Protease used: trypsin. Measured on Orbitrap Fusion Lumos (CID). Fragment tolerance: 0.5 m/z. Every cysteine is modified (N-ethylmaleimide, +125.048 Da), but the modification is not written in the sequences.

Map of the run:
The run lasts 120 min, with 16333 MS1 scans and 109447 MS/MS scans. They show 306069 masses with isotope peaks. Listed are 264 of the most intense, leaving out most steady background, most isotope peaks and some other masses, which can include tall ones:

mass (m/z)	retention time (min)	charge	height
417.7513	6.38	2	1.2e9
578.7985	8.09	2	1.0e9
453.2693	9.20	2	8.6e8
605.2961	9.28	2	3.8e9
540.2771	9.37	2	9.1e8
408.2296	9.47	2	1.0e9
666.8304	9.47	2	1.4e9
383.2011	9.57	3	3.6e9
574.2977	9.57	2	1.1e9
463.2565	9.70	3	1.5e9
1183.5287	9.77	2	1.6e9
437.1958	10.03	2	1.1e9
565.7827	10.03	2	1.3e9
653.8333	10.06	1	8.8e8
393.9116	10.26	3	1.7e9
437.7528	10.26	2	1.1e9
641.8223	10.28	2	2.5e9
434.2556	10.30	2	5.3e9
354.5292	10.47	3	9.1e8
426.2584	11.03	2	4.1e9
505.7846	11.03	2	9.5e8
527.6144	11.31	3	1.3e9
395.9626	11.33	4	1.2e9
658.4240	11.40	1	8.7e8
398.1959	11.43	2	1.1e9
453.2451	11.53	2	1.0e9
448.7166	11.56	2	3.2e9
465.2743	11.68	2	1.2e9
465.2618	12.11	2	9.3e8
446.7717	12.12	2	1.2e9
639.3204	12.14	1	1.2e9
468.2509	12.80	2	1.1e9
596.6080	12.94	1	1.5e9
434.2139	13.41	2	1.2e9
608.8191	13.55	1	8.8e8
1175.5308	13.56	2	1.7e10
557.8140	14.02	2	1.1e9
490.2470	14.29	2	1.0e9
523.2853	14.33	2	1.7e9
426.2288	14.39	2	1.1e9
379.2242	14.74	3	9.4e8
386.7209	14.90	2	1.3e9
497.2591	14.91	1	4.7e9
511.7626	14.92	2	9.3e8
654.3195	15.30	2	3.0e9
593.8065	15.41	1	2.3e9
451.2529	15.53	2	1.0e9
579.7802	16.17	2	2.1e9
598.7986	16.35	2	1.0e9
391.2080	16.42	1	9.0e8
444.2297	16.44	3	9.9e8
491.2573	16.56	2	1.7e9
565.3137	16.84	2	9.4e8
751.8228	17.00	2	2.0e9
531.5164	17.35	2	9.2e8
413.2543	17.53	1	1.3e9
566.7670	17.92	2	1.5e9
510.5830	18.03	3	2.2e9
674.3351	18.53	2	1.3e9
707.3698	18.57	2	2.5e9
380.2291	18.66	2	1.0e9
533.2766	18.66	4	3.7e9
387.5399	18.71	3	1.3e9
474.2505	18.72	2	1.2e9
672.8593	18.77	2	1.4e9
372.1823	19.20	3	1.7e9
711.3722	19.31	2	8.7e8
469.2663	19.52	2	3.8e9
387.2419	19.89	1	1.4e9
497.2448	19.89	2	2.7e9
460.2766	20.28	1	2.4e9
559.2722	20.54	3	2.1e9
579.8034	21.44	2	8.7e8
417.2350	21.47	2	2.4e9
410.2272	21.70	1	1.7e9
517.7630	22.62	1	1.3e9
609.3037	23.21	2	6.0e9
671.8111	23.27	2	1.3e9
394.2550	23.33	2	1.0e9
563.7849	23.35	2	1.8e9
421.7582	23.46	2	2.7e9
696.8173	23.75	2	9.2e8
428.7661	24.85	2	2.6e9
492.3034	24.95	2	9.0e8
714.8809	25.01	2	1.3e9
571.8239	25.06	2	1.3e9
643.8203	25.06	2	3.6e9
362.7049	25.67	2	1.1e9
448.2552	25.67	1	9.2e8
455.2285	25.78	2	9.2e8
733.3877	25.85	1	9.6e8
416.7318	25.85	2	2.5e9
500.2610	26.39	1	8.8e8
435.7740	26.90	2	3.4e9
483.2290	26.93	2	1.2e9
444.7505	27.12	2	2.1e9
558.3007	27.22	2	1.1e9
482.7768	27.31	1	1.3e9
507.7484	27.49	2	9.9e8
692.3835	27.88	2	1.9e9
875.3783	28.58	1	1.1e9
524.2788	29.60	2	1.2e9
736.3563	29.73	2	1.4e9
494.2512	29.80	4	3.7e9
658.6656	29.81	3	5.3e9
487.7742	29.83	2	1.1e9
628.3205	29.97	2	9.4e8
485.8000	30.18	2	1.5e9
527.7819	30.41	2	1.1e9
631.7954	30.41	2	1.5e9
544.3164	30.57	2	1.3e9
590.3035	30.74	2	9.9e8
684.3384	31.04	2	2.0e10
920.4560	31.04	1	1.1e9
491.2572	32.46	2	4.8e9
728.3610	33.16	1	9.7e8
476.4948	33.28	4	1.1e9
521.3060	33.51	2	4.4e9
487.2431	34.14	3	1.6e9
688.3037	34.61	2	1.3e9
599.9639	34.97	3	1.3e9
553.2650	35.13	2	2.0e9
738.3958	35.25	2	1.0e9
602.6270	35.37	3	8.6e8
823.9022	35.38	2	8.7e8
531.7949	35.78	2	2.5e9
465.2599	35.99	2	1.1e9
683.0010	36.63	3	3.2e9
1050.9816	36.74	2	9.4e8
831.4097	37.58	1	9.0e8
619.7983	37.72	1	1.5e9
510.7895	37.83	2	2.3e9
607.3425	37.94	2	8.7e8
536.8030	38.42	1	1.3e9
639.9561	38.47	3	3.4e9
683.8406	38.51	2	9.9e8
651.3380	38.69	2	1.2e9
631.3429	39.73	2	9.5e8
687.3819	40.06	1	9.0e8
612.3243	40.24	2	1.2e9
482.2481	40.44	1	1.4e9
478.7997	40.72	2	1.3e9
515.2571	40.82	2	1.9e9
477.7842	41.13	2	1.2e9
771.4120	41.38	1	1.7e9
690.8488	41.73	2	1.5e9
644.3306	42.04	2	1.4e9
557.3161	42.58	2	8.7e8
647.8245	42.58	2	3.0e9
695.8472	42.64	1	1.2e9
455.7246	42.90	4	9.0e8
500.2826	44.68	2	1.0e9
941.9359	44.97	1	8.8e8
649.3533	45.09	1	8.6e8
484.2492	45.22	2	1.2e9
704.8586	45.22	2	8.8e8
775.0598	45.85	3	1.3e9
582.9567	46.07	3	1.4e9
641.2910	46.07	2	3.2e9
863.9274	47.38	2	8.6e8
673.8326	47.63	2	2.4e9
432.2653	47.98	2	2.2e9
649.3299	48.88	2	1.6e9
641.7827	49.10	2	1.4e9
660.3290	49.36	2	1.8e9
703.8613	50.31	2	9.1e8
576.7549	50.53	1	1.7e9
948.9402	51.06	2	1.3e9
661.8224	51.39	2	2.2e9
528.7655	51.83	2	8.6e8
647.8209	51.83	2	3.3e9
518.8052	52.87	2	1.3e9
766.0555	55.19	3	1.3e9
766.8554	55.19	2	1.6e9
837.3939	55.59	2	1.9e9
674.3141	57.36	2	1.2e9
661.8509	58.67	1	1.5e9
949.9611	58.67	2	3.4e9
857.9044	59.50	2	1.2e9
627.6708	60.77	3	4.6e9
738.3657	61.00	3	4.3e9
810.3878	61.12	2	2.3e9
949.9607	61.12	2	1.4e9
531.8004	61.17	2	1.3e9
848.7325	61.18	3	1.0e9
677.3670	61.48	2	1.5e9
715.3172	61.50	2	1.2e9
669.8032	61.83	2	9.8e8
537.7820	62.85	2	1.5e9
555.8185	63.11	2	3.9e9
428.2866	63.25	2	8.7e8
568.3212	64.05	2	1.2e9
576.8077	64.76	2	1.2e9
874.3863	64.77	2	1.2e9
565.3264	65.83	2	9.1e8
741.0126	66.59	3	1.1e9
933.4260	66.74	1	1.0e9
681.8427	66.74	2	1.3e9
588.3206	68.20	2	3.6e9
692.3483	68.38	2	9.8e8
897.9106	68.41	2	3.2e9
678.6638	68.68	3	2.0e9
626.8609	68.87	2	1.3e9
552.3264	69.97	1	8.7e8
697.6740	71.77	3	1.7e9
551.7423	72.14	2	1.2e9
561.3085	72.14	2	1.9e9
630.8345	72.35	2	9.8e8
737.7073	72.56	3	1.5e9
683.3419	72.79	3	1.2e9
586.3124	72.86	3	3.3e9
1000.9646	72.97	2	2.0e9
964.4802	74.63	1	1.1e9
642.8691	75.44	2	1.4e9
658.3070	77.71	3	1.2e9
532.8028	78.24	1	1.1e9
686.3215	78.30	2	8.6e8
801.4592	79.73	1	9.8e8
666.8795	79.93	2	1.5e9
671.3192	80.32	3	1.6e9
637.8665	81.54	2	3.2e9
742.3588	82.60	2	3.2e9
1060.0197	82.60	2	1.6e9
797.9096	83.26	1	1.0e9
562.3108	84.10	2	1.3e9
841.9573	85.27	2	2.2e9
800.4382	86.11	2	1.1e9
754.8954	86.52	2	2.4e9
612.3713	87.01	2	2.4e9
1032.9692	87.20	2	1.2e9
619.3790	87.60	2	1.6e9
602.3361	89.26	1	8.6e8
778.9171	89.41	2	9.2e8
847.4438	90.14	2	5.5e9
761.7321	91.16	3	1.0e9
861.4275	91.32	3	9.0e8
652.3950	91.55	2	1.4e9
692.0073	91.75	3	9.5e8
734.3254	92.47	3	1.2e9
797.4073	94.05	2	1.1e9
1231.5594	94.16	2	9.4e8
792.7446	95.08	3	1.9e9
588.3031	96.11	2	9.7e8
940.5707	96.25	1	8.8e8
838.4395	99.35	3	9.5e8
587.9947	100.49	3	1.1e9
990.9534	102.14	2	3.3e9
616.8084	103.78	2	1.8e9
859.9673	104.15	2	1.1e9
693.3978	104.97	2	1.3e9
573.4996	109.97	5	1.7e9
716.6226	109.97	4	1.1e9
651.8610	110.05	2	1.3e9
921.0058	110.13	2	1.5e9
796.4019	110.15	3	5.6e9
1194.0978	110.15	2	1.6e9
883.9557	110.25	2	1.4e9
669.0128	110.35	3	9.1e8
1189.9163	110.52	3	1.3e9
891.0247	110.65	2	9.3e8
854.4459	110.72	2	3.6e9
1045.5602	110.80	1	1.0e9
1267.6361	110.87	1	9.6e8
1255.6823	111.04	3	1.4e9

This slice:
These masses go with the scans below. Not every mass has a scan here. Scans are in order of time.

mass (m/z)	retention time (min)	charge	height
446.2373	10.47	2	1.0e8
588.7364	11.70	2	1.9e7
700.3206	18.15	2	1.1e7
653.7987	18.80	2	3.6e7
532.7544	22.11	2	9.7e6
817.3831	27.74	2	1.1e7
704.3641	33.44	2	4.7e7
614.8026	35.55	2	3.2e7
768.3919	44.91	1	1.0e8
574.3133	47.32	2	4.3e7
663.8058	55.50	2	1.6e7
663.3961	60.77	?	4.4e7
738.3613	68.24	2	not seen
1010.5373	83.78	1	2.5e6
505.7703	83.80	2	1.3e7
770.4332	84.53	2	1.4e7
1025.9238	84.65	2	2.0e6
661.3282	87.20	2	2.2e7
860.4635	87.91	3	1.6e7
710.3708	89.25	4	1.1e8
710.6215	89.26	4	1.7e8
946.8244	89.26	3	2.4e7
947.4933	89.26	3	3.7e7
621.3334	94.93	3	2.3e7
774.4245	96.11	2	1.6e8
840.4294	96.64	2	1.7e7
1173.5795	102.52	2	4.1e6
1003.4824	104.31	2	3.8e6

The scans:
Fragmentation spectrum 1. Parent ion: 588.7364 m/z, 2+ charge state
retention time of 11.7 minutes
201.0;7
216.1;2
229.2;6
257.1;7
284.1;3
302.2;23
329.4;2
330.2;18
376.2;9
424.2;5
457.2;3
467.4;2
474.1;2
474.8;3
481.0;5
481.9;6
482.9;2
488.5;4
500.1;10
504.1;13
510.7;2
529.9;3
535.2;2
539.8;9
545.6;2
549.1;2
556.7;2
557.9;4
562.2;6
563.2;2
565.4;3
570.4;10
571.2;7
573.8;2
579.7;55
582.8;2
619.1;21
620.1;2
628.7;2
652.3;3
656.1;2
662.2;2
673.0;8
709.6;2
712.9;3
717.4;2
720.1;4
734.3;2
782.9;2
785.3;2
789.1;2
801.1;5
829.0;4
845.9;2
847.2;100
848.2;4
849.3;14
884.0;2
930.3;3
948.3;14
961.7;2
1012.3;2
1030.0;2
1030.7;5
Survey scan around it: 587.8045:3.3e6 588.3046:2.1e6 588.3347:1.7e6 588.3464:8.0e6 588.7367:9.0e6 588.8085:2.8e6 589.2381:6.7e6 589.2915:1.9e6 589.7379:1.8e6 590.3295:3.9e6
First choice: CTCDGATQK
Match probability: 99%
Ions assigned: a1 at 201.0; b2 at 330.2; y3 at 376.2; y7^2 at 424.2; y5 at 504.1; a3 at 529.9; p-H2O^2 at 579.7; y6 at 619.1; y6 iso1 at 620.1; b4 at 673.0; b6 at 801.1; y7 at 847.2; y7 iso1 at 848.2; y8-H2O at 930.3; y8 at 948.3; b8-H2O at 1012.3

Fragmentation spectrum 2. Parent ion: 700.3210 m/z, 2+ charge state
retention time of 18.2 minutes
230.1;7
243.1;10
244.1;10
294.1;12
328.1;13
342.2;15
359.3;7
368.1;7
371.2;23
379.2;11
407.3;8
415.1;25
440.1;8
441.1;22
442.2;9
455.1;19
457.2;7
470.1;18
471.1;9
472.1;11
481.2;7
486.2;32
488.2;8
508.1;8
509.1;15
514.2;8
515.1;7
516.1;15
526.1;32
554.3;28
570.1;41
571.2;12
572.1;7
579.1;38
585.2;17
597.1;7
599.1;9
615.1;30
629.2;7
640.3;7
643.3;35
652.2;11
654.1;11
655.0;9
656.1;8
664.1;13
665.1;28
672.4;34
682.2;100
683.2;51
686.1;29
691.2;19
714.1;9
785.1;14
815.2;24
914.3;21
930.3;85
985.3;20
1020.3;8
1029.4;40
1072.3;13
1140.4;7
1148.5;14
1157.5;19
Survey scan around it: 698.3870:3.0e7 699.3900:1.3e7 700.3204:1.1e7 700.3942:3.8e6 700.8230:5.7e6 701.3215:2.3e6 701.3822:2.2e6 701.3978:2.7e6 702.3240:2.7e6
First choice: LEQVDEAEASATH
Match probability: 99%
Ions assigned: b2 at 243.1; y3 at 328.1; b3 at 371.2; y4 at 415.1; b4 at 470.1; y5 at 486.2; y11^2 at 579.1; b5 at 585.2; y6-H2O at 597.1; y6 at 615.1; y7 at 686.1; p-H2O^2 at 691.2; b6 at 714.1; b7 at 785.1; y8 at 815.2; b8 at 914.3; y9 at 930.3; b9 at 985.3; y10 at 1029.4; b10 at 1072.3; y11-NH3 at 1140.4; y11 at 1157.5

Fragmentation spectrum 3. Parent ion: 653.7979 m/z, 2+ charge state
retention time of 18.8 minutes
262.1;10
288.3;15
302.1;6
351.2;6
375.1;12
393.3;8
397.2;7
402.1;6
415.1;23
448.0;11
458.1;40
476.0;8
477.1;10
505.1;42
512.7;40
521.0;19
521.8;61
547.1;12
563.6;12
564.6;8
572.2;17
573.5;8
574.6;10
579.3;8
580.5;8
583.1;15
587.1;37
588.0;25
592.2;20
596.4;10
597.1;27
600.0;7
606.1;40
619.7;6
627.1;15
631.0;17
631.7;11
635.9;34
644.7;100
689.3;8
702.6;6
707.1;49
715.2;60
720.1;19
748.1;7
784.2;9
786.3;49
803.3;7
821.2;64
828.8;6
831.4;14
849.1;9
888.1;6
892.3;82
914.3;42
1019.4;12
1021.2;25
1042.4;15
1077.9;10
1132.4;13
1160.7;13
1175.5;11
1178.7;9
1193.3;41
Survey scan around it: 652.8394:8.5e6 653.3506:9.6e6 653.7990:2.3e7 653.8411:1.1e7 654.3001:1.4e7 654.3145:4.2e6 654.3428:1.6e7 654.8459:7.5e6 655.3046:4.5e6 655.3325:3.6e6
First choice: unidentified

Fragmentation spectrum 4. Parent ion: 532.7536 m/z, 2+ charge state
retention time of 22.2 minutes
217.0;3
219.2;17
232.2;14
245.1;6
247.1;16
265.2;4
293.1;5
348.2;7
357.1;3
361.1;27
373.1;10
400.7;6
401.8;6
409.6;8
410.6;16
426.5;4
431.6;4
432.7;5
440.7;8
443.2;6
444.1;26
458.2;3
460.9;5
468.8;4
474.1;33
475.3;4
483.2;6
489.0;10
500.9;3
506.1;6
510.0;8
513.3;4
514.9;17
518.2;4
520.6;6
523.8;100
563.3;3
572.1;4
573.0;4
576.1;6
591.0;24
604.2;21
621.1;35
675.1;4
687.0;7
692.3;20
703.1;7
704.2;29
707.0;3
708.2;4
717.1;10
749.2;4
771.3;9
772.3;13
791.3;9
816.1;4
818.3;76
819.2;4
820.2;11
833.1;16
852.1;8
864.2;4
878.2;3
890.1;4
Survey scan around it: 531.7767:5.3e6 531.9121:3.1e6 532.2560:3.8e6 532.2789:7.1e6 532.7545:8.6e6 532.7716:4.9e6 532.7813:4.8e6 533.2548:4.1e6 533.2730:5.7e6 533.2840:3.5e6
First choice: DEQAFIEGR
Match probability: 99%
Ions assigned: a2 at 217.0; y2 at 232.2; b2 at 245.1; y3 at 361.1; b3 at 373.1; y7^2 at 410.6; b4 at 444.1; y4 at 474.1; p-H2O^2 at 523.8; b5 at 591.0; y5-NH3 at 604.2; y5 at 621.1; y6 at 692.3; b6 at 704.2; b7-NH3 at 816.1; y7 at 820.2; b7 at 833.1

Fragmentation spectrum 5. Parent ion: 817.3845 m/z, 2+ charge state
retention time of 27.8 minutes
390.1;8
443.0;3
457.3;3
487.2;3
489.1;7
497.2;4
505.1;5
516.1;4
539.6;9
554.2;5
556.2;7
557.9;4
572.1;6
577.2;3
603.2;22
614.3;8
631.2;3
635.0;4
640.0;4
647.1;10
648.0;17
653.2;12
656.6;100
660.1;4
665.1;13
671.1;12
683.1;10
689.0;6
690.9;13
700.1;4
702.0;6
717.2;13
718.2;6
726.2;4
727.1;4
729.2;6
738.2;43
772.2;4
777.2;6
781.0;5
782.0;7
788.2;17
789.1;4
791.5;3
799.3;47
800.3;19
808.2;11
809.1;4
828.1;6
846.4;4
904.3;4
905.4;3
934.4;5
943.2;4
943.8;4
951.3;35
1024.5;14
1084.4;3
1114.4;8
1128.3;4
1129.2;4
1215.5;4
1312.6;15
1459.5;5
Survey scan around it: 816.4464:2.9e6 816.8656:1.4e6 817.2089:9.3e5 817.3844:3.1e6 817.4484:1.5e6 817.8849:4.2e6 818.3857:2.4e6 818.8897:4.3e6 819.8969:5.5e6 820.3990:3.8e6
First choice: ASYPTYYANNTNVR
Match probability: 99%
Ions assigned: y4 at 489.1; y5 at 603.2; y11-H2O^2 at 648.0; y11^2 at 656.6; b6-H2O at 665.1; b6 at 683.1; y6-NH3 at 700.1; y6 at 717.2; y6 iso1 at 718.2; y12^2 at 738.2; y7 at 788.2; y7 iso1 at 789.1; p-H2O^2 at 808.2; b7-H2O at 828.1; b7 at 846.4; y8-NH3 at 934.4; y8 at 951.3; y9 at 1114.4; b10-NH3 at 1128.3; y10 at 1215.5; y11 at 1312.6; b13 at 1459.5

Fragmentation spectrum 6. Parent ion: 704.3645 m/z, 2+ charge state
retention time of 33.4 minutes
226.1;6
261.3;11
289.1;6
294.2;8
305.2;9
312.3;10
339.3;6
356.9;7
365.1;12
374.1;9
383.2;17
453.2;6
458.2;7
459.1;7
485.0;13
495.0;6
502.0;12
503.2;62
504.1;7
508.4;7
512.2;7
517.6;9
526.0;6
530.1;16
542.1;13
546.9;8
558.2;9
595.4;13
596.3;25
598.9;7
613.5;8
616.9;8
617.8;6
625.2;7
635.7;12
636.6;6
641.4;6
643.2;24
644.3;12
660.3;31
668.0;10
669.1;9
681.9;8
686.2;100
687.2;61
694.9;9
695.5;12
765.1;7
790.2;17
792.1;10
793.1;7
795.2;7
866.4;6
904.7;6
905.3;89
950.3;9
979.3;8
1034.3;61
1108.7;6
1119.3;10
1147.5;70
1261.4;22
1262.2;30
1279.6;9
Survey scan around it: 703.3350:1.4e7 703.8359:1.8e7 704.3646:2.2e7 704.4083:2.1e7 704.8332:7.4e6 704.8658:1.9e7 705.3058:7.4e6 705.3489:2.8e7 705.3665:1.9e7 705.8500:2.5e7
First choice: RGGLSATFDELNK
Match probability: 99%
Ions assigned: y3 at 374.1; y6^2 at 383.2; b5-H2O at 453.2; y4-H2O at 485.0; y4 at 503.2; y4 iso1 at 504.1; b10^2 at 517.6; b6 at 542.1; b7-H2O at 625.2; b7 at 643.2; b7 iso1 at 644.3; p-H2O^2 at 695.5; y6 at 765.1; b8 at 790.2; y7 at 866.4; b9 at 905.3; b10 at 1034.3; b11 at 1147.5; b12 at 1261.4

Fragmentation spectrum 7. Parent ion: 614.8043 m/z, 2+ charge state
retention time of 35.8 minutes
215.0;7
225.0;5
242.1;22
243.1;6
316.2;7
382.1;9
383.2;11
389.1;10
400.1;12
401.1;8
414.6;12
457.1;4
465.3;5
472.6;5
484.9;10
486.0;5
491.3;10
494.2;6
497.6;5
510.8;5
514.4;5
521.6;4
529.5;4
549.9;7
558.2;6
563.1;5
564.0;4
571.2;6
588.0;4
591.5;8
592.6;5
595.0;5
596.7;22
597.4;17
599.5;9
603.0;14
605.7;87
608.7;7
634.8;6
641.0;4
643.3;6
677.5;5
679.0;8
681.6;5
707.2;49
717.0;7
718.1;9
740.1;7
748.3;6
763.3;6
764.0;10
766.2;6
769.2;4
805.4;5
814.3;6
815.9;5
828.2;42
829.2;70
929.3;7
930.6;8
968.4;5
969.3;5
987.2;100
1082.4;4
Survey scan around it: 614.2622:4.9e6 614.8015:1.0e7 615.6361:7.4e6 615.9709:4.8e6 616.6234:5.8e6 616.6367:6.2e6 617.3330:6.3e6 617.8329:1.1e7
First choice: LQGTPECSLR
Match probability: 98%
Ions assigned: b2-NH3 at 225.0; b2 at 242.1; b4-H2O at 382.1; b4-NH3 at 383.2; b4 at 400.1; y8^2 at 494.2; y4 at 603.0; p-H2O^2 at 605.7; y6 at 829.2; y8 at 987.2

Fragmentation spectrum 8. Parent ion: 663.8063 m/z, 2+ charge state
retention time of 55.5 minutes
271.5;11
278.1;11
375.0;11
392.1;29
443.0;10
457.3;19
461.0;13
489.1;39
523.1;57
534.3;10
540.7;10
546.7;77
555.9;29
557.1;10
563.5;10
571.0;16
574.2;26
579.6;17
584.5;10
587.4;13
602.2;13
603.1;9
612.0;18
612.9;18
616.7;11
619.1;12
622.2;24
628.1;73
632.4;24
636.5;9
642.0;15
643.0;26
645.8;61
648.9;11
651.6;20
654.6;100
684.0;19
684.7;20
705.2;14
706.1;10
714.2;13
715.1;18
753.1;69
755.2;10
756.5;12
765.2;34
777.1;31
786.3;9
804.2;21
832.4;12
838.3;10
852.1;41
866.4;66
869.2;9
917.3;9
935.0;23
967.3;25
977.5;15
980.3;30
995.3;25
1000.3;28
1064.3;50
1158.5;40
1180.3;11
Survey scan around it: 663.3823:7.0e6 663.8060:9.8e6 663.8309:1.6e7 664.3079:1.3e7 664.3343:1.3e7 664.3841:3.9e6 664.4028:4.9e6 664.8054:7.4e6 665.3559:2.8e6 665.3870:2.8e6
First choice: GTGMQVMVMNMK
Match probability: 99%
Ions assigned: y2 at 278.1; y3-NH3 at 375.0; y3 at 392.1; y4 at 523.1; b6-NH3 at 557.1; b6 at 574.2; y5 at 622.2; p-H2O^2 at 654.6; b7 at 705.2; y6 at 753.1; b8-H2O at 786.3; b8 at 804.2; y7 at 852.1; b9-H2O at 917.3; y8 at 980.3; b11 at 1180.3

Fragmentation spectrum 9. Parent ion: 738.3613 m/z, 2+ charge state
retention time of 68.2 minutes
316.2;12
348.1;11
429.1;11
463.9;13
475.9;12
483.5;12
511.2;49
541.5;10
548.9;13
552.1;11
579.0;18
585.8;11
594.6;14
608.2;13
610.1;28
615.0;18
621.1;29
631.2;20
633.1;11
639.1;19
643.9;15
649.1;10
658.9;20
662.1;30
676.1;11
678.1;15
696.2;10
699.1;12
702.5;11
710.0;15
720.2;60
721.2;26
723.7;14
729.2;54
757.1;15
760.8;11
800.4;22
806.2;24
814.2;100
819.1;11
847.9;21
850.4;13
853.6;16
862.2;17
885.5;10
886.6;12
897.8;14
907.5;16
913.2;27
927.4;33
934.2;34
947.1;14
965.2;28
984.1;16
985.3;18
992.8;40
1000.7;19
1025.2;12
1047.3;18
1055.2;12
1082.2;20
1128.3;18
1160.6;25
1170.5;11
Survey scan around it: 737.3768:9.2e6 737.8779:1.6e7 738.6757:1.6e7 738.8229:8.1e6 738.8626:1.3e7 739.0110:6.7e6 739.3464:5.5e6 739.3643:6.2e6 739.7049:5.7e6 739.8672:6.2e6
First choice: ASFDQIGFVYSNK
Match probability: 99%
Ions assigned: y3 at 348.1; y4 at 511.2; b5 at 548.9; y10^2 at 585.8; y5 at 610.1; b6 at 662.1; p-H2O^2 at 729.2; y6 at 757.1; y7 at 814.2; y8 at 927.4; b9 at 965.2; y9 at 1055.2; b10 at 1128.3; y10 at 1170.5

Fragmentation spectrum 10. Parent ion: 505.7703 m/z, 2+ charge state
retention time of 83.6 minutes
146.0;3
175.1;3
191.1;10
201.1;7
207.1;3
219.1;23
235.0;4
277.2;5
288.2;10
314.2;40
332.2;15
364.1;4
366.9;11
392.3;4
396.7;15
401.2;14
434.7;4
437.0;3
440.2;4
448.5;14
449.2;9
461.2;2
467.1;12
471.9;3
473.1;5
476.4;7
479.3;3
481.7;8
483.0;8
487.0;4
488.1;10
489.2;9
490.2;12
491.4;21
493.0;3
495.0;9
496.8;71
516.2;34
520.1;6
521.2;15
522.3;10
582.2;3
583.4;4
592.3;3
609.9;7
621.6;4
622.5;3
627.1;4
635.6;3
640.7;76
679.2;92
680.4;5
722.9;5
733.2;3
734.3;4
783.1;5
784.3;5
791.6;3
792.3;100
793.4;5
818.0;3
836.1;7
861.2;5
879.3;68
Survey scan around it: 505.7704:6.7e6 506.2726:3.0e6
First choice: MSLYDIIR
Match probability: 99%
Ions assigned: y1 at 175.1; a2 at 191.1; b2-H2O at 201.1; b2 at 219.1; y2 at 288.2; b3-H2O at 314.2; b3 at 332.2; y6^2 at 396.7; y3 at 401.2; a4 at 467.1; b4 at 495.0; p-H2O^2 at 496.8; y4 at 516.2; y5 at 679.2; y6 at 792.3; y6 iso1 at 793.4; y7 at 879.3

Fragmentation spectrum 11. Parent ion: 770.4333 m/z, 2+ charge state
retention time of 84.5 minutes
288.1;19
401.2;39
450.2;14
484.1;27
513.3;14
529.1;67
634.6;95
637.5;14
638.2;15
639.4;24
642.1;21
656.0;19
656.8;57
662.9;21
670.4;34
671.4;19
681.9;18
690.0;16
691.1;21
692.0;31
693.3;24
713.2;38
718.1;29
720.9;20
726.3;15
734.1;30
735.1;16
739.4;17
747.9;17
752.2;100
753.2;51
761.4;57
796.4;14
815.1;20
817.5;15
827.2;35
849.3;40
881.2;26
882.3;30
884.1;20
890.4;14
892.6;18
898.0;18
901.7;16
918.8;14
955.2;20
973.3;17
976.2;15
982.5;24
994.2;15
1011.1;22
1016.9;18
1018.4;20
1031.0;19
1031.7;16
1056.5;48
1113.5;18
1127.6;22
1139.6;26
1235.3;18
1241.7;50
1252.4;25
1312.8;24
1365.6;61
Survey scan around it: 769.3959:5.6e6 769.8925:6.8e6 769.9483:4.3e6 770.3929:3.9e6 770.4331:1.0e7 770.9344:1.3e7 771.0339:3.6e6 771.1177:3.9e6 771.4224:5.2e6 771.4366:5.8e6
First choice: NIANATQNALQLLR
Match probability: 99%
Ions assigned: y2 at 288.1; y3 at 401.2; b5 at 484.1; y4 at 529.1; y5 at 642.1; y12^2 at 656.8; b7 or y6 at 713.2; p-H2O^2 at 761.4; y7 or b8 at 827.2; b9-NH3 at 881.2; y8 at 955.2; y9 at 1056.5; y10 at 1127.6; b11 at 1139.6; y11 at 1241.7; b12 at 1252.4; y12 at 1312.8; b13 at 1365.6

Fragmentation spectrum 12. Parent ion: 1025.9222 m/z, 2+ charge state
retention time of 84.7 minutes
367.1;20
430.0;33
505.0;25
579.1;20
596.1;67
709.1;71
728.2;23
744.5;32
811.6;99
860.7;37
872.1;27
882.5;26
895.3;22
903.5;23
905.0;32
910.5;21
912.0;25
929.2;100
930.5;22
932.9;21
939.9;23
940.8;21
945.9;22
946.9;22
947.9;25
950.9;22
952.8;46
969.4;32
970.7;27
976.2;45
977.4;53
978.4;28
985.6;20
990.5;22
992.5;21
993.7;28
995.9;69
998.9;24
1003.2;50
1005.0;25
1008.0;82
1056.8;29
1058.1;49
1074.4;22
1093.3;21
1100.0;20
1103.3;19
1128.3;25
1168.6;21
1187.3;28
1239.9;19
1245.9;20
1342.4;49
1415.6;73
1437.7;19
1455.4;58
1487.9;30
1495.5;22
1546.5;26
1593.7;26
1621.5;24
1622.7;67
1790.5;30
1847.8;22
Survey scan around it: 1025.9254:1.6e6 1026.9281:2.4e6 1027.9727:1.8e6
First choice: FIDEMCEEGYINDYGK
Match probability: 99%
Ions assigned: y3 at 367.1; b4 at 505.0; y5-NH3 at 579.1; y5 at 596.1; y6 at 709.1; y8 at 929.2; y15^2 at 952.8; y10 at 1187.3; b10 at 1342.4; y11 at 1415.6; b11 at 1455.4; y12 at 1546.5; y14 at 1790.5

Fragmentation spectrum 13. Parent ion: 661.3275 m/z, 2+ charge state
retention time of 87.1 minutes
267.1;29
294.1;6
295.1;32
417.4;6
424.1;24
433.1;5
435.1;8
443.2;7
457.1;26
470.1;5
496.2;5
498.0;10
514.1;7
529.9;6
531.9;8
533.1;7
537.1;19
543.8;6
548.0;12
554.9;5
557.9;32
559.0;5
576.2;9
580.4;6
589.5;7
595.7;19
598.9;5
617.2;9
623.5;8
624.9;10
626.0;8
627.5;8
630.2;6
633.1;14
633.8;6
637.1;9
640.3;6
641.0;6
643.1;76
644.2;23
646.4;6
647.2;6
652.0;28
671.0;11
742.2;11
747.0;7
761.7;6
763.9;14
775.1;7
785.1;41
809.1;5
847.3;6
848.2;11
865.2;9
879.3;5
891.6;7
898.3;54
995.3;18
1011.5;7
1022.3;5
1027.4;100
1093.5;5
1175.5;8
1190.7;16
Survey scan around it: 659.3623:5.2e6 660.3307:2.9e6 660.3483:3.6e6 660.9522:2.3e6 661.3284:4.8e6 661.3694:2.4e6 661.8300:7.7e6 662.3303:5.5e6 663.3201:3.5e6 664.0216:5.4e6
First choice: MYELNLTYFK
Match probability: 99%
Ions assigned: a2 at 267.1; y2 at 294.1; b2 at 295.1; b3 at 424.1; y3 at 457.1; y8^2 at 514.1; b4 at 537.1; y4 at 557.9; y4 iso1 at 559.0; y9^2 at 595.7; b5-H2O at 633.1; p-H2O^2 at 652.0; y5 at 671.0; y6 at 785.1; b7-H2O at 847.3; b7-NH3 at 848.2; b7 at 865.2; y7 at 898.3; y8 at 1027.4; b9 at 1175.5; y9 at 1190.7

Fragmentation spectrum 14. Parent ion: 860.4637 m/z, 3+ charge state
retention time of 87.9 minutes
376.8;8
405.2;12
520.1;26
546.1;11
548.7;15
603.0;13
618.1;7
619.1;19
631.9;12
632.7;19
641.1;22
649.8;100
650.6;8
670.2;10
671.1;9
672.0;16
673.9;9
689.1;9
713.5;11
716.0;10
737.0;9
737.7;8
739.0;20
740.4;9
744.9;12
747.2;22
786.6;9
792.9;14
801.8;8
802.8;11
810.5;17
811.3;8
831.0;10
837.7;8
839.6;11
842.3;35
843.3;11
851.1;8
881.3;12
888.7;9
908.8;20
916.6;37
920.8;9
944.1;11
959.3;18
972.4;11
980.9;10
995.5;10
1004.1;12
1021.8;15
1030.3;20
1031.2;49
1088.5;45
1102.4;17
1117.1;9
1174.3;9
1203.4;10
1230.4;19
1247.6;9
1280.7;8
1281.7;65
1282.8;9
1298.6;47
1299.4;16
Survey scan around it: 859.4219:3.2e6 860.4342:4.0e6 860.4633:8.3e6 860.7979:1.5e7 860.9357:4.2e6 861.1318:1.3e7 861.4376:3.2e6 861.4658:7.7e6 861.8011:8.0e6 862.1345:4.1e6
First choice: RLNEILAANTGQPIEVIQVDTER
Match probability: 99%
Ions assigned: y3 at 405.2; y4 at 520.1; b10^2 at 548.7; y5 at 619.1; y11^2 at 649.8; y6 at 747.2; y14^2 at 792.9; b7 at 810.5; b7 iso1 at 811.3; y7-H2O at 842.3; y7-H2O iso1 at 843.3; b8 at 881.3; b17^2 at 916.6; y17^2 at 920.8; y8 at 959.3; b18^2 at 980.9; b9 at 995.5; y9 at 1088.5; b22^2 or y22-H2O^2 at 1203.4; b12 at 1281.7; b12 iso1 at 1282.8; y11 at 1298.6; y11 iso1 at 1299.4

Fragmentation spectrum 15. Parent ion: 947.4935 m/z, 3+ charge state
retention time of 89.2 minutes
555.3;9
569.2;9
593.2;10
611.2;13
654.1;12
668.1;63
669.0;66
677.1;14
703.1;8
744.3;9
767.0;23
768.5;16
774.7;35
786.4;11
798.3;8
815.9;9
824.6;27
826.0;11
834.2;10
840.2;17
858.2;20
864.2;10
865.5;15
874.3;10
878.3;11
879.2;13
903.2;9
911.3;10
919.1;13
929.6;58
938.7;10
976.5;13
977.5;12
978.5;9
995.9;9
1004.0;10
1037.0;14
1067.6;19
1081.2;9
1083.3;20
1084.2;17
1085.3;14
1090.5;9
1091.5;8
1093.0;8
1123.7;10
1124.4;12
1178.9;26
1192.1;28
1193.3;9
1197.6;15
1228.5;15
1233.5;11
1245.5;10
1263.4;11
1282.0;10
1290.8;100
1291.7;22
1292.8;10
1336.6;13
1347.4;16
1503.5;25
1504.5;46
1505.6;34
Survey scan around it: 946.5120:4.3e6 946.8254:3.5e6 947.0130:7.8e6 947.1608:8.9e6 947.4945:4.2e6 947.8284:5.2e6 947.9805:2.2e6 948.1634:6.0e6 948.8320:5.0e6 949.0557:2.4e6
First choice: RLDAVVLSTQ[Deamidated]HDPDVTQEQIFADIK with an M+1 precursor
Match probability: 80%
Could also be: RLDAVVLSTQHDPDVTQEQIFADIK with an M+2 precursor (5%); another sequence or form (15%)
Deamidation and a 13C precursor both add about 1 Da.
Ions assigned for the first candidate: y5 at 593.2; b11^2 at 611.2; b6 at 654.1; b12^2 or b18^3 at 669.0; b7 at 767.0; b14^2 at 774.7; y7 at 834.2; y15^2 at 878.3; b17-H2O^2 at 929.6; b17^2 at 938.7; y18^2 at 1037.0; b19^2 at 1067.6; b20^2 at 1123.7; y10 or y21^2 at 1192.1; b21^2 at 1197.6; b23^2 at 1290.8; y13 at 1503.5

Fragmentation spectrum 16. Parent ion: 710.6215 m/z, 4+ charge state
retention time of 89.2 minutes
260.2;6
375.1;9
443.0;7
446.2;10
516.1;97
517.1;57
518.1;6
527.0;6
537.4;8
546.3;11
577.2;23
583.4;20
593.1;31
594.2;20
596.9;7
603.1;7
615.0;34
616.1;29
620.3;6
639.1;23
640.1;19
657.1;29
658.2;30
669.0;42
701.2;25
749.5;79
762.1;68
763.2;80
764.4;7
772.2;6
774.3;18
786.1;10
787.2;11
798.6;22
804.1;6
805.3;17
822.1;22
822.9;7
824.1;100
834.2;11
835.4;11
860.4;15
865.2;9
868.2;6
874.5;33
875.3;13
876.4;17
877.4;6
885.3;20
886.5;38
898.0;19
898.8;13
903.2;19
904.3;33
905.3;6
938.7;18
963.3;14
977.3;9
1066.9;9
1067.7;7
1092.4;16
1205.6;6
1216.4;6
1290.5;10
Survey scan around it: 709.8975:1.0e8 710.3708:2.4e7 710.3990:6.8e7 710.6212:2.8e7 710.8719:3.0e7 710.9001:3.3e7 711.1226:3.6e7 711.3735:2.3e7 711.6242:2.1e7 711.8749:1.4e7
First choice: RLDAVVLSTQHDPDVTQEQIFADIK with an M+1 precursor
Match probability: 99%
Ions assigned: y2 at 260.2; y3 at 375.1; y4 at 446.2; b5-H2O at 537.4; y9^2 at 546.3; b16^3 at 583.4; y5 at 593.1; y10^2 at 596.9; b7-H2O or b20^3 at 749.5; y20^3 at 762.1; b14^2 at 774.3; b21^3 at 798.6; b22^3 at 822.1; b15^2 at 824.1; b16^2 at 874.5; b17^2 at 938.7; y8 at 963.3; b19^2 at 1066.9; b23^2 at 1290.5

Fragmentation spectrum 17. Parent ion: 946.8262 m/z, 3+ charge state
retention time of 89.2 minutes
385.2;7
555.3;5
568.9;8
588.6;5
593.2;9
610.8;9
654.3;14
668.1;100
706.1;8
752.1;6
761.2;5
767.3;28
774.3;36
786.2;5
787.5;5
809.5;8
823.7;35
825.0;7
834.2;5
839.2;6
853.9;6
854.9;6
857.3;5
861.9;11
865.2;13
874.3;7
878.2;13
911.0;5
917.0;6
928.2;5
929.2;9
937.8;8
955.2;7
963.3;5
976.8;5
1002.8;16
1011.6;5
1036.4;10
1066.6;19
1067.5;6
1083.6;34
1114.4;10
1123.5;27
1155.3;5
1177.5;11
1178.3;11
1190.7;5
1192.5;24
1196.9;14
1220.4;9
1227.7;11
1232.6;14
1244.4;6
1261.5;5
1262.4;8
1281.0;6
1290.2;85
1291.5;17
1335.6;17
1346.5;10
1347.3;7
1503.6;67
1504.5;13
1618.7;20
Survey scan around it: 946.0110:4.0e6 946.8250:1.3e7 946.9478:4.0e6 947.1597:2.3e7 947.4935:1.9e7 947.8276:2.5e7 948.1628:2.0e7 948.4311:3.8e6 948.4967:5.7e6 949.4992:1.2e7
First choice: RLDAVVLSTQHDPDVTQEQIFADIK
Match probability: 99%
Ions assigned: b3 at 385.2; b5 at 555.3; y5 at 593.2; b11^2 at 610.8; b6 at 654.3; b12^2 at 668.1; b7 at 767.3; b14^2 at 774.3; b15^2 at 823.7; b16^2 at 874.3; y15^2 at 878.2; y8 at 963.3; b18^2 at 1002.8; y18^2 at 1036.4; b10 at 1083.6; b20-H2O^2 at 1114.4; b20^2 at 1123.5; y10 at 1192.5; b21^2 at 1196.9; y22^2 at 1227.7; b22^2 at 1232.6; b23-H2O^2 at 1281.0; b23^2 at 1290.2; y11 at 1291.5; b12 at 1335.6; b24^2 at 1346.5; y13 at 1503.6; y13 iso1 at 1504.5; y14 at 1618.7

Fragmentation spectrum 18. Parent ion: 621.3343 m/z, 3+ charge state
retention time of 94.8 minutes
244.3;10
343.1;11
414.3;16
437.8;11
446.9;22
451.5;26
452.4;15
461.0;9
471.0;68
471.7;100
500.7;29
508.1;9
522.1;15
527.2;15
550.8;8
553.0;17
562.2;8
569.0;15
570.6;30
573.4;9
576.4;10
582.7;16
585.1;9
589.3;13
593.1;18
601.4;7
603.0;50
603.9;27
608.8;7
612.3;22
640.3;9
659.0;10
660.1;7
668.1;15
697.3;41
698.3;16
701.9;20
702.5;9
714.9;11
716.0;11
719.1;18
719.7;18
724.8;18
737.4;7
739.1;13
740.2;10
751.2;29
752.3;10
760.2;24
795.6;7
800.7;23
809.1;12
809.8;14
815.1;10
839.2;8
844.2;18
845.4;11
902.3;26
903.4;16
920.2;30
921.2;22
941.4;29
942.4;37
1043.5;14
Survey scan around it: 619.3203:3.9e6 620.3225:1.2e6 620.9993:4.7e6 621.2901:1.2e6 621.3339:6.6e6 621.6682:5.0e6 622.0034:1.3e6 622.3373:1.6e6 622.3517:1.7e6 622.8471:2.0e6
First choice: EDLRENYPFGLLAVPK with an M+1 precursor
Match probability: 99%
Ions assigned: y3 at 343.1; y4 at 414.3; y9^2 at 471.7; y5 at 527.2; y10^2 at 553.0; b9^2 at 582.7; y6 at 640.3; y7 at 697.3; y7 iso1 at 698.3; b6-H2O at 739.1; y14^2 at 809.1; y8 at 844.2; y8 iso1 at 845.4; b7-H2O at 902.3; b7-H2O iso1 at 903.4; b7 at 920.2; b7 iso1 at 921.2; y9 at 941.4

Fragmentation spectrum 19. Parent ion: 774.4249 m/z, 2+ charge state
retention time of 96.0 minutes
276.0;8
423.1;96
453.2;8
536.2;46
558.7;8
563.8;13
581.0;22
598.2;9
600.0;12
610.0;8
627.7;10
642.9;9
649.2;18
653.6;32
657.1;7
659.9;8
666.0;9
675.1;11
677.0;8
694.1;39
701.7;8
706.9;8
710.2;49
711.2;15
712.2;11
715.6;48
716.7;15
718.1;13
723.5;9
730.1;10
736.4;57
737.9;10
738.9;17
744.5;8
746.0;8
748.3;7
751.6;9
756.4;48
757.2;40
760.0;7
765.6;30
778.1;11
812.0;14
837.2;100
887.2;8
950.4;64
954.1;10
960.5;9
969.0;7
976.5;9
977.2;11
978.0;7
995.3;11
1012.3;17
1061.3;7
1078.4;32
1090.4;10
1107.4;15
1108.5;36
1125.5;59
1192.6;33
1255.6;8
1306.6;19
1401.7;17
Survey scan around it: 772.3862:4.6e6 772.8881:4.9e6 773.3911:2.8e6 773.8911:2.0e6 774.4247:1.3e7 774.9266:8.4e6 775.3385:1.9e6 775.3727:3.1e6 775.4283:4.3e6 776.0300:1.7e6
First choice: GALNNQITSLIFEK
Match probability: 99%
Ions assigned: y2 at 276.0; y3 at 423.1; b5-NH3 at 453.2; y4 at 536.2; b6-NH3 at 581.0; b6 at 598.2; y5 at 649.2; y11^2 at 653.6; y12^2 at 710.2; y6 at 736.4; y13^2 at 746.0; p-H2O^2 at 765.6; y7 at 837.2; y8 at 950.4; b10-NH3 at 995.3; b10 at 1012.3; y9-NH3 at 1061.3; y9 at 1078.4; b11-H2O at 1107.4; b11-NH3 at 1108.5; b11 at 1125.5; y10 at 1192.6; b12-NH3 at 1255.6; y11 at 1306.6; b13 at 1401.7

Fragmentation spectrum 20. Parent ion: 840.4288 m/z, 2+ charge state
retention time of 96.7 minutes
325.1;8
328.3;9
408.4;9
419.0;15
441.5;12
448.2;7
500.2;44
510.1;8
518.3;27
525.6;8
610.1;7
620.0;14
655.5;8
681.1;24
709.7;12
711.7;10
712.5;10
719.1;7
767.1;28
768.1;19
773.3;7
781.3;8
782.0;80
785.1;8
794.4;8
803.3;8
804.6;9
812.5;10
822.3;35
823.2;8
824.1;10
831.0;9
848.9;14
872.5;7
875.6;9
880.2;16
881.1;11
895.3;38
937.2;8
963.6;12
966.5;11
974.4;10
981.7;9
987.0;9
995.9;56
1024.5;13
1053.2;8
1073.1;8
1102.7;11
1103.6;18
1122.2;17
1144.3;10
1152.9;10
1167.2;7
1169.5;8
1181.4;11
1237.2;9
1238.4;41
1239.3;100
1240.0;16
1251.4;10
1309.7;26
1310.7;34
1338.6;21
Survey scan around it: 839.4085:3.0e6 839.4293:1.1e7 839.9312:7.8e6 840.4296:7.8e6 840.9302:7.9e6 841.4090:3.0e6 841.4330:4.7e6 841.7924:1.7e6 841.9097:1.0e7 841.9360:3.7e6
First choice: ELVSENLITYVEDR
Match probability: 99%
Ions assigned: y3 at 419.0; y7^2 at 448.2; y4 at 518.3; y5 at 681.1; y12^2 at 719.1; y6 at 782.0; b7 at 785.1; b8-H2O at 880.2; b8-H2O iso1 at 881.1; y7 at 895.3; y9 at 1122.2; b10-H2O at 1144.3; y10 at 1251.4; y11 at 1338.6

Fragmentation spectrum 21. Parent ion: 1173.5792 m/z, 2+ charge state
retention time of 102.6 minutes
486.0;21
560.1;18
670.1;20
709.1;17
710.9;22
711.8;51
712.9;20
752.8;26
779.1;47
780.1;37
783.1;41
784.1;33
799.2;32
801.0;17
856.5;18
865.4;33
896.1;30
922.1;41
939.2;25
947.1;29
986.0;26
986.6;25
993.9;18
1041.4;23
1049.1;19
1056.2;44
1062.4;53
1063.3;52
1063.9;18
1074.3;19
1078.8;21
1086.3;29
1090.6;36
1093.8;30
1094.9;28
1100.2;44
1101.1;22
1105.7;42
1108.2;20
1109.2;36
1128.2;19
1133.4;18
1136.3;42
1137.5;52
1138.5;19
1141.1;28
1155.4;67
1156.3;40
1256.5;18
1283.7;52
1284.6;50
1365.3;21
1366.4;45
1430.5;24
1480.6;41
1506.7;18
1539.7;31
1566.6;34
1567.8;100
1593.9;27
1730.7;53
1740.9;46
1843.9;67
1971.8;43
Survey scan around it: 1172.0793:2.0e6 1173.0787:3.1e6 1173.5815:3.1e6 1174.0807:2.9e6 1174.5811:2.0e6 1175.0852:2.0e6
First choice: FSSFHFLN[Deamidated]RFPSVYLQCK
Match probability: 80%
Could also be: FSSFHFLNRFPSVYLQ[Deamidated]CK (5%); another sequence or form (15%)
Ions assigned for the first candidate: y3-NH3 at 486.0; y5 at 779.1; b16^2 at 986.6; y8 at 1062.4; y17^2 at 1100.2; b9 at 1137.5; b9 iso1 at 1138.5; a10 at 1256.5; y11 at 1480.6; b13 at 1567.8; y12 at 1593.9; b14 at 1730.7; y13 at 1740.9; b15 at 1843.9; b16 at 1971.8

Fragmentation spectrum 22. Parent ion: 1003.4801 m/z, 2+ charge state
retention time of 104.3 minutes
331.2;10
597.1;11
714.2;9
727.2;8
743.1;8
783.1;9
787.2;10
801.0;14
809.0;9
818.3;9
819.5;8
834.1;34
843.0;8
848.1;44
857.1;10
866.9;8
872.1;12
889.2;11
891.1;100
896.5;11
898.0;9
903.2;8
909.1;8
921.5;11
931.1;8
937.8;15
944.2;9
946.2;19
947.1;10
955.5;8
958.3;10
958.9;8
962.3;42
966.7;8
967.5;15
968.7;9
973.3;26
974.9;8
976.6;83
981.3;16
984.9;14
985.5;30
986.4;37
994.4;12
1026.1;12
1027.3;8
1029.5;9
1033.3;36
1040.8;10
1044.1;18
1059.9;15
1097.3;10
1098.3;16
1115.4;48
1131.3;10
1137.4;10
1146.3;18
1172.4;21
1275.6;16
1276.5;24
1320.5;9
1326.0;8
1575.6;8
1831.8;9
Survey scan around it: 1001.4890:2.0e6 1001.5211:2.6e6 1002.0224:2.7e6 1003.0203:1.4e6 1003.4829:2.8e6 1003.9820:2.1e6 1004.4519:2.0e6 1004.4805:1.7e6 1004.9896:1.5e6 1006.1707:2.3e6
First choice: NGESIMVELAAGPFENAEK
Match probability: 90%
Ions assigned: b7-NH3 at 714.2; y7 at 834.1; b8-NH3 at 843.0; y8 at 891.1; y9-H2O at 944.2; y18^2 at 946.2; y9 at 962.3; b9 at 973.3; p-H2O^2 at 994.4; y10 at 1033.3; b10 at 1044.1; b11-H2O at 1097.3; b11-NH3 at 1098.3; b11 at 1115.4; y11 at 1146.3; b12 at 1172.4; y12 at 1275.6

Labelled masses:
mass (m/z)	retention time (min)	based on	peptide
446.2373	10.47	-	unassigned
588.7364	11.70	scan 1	CTCDGATQK
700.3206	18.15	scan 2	LEQVDEAEASATH
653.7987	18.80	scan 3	unassigned
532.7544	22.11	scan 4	DEQAFIEGR
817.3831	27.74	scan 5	ASYPTYYANNTNVR
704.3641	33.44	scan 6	RGGLSATFDELNK
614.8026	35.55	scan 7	LQGTPECSLR
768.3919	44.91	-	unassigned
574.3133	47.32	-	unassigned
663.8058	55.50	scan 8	GTGMQVMVMNMK
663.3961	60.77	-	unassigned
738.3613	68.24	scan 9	ASFDQIGFVYSNK
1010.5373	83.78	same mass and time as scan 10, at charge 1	MSLYDIIR
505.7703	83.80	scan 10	MSLYDIIR
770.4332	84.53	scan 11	NIANATQNALQLLR
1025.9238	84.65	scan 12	FIDEMCEEGYINDYGK
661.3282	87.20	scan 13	MYELNLTYFK
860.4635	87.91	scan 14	RLNEILAANTGQPIEVIQVDTER
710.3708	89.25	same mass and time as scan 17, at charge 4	RLDAVVLSTQHDPDVTQEQIFADIK
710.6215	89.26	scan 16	RLDAVVLSTQHDPDVTQEQIFADIK with an M+1 precursor
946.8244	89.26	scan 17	RLDAVVLSTQHDPDVTQEQIFADIK
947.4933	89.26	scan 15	RLDAVVLSTQ[Deamidated]HDPDVTQEQIFADIK with an M+1 precursor (uncertain)
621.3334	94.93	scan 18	EDLRENYPFGLLAVPK with an M+1 precursor
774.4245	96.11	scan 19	GALNNQITSLIFEK
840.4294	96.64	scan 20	ELVSENLITYVEDR
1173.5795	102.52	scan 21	FSSFHFLN[Deamidated]RFPSVYLQCK (uncertain)
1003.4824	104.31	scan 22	NGESIMVELAAGPFENAEK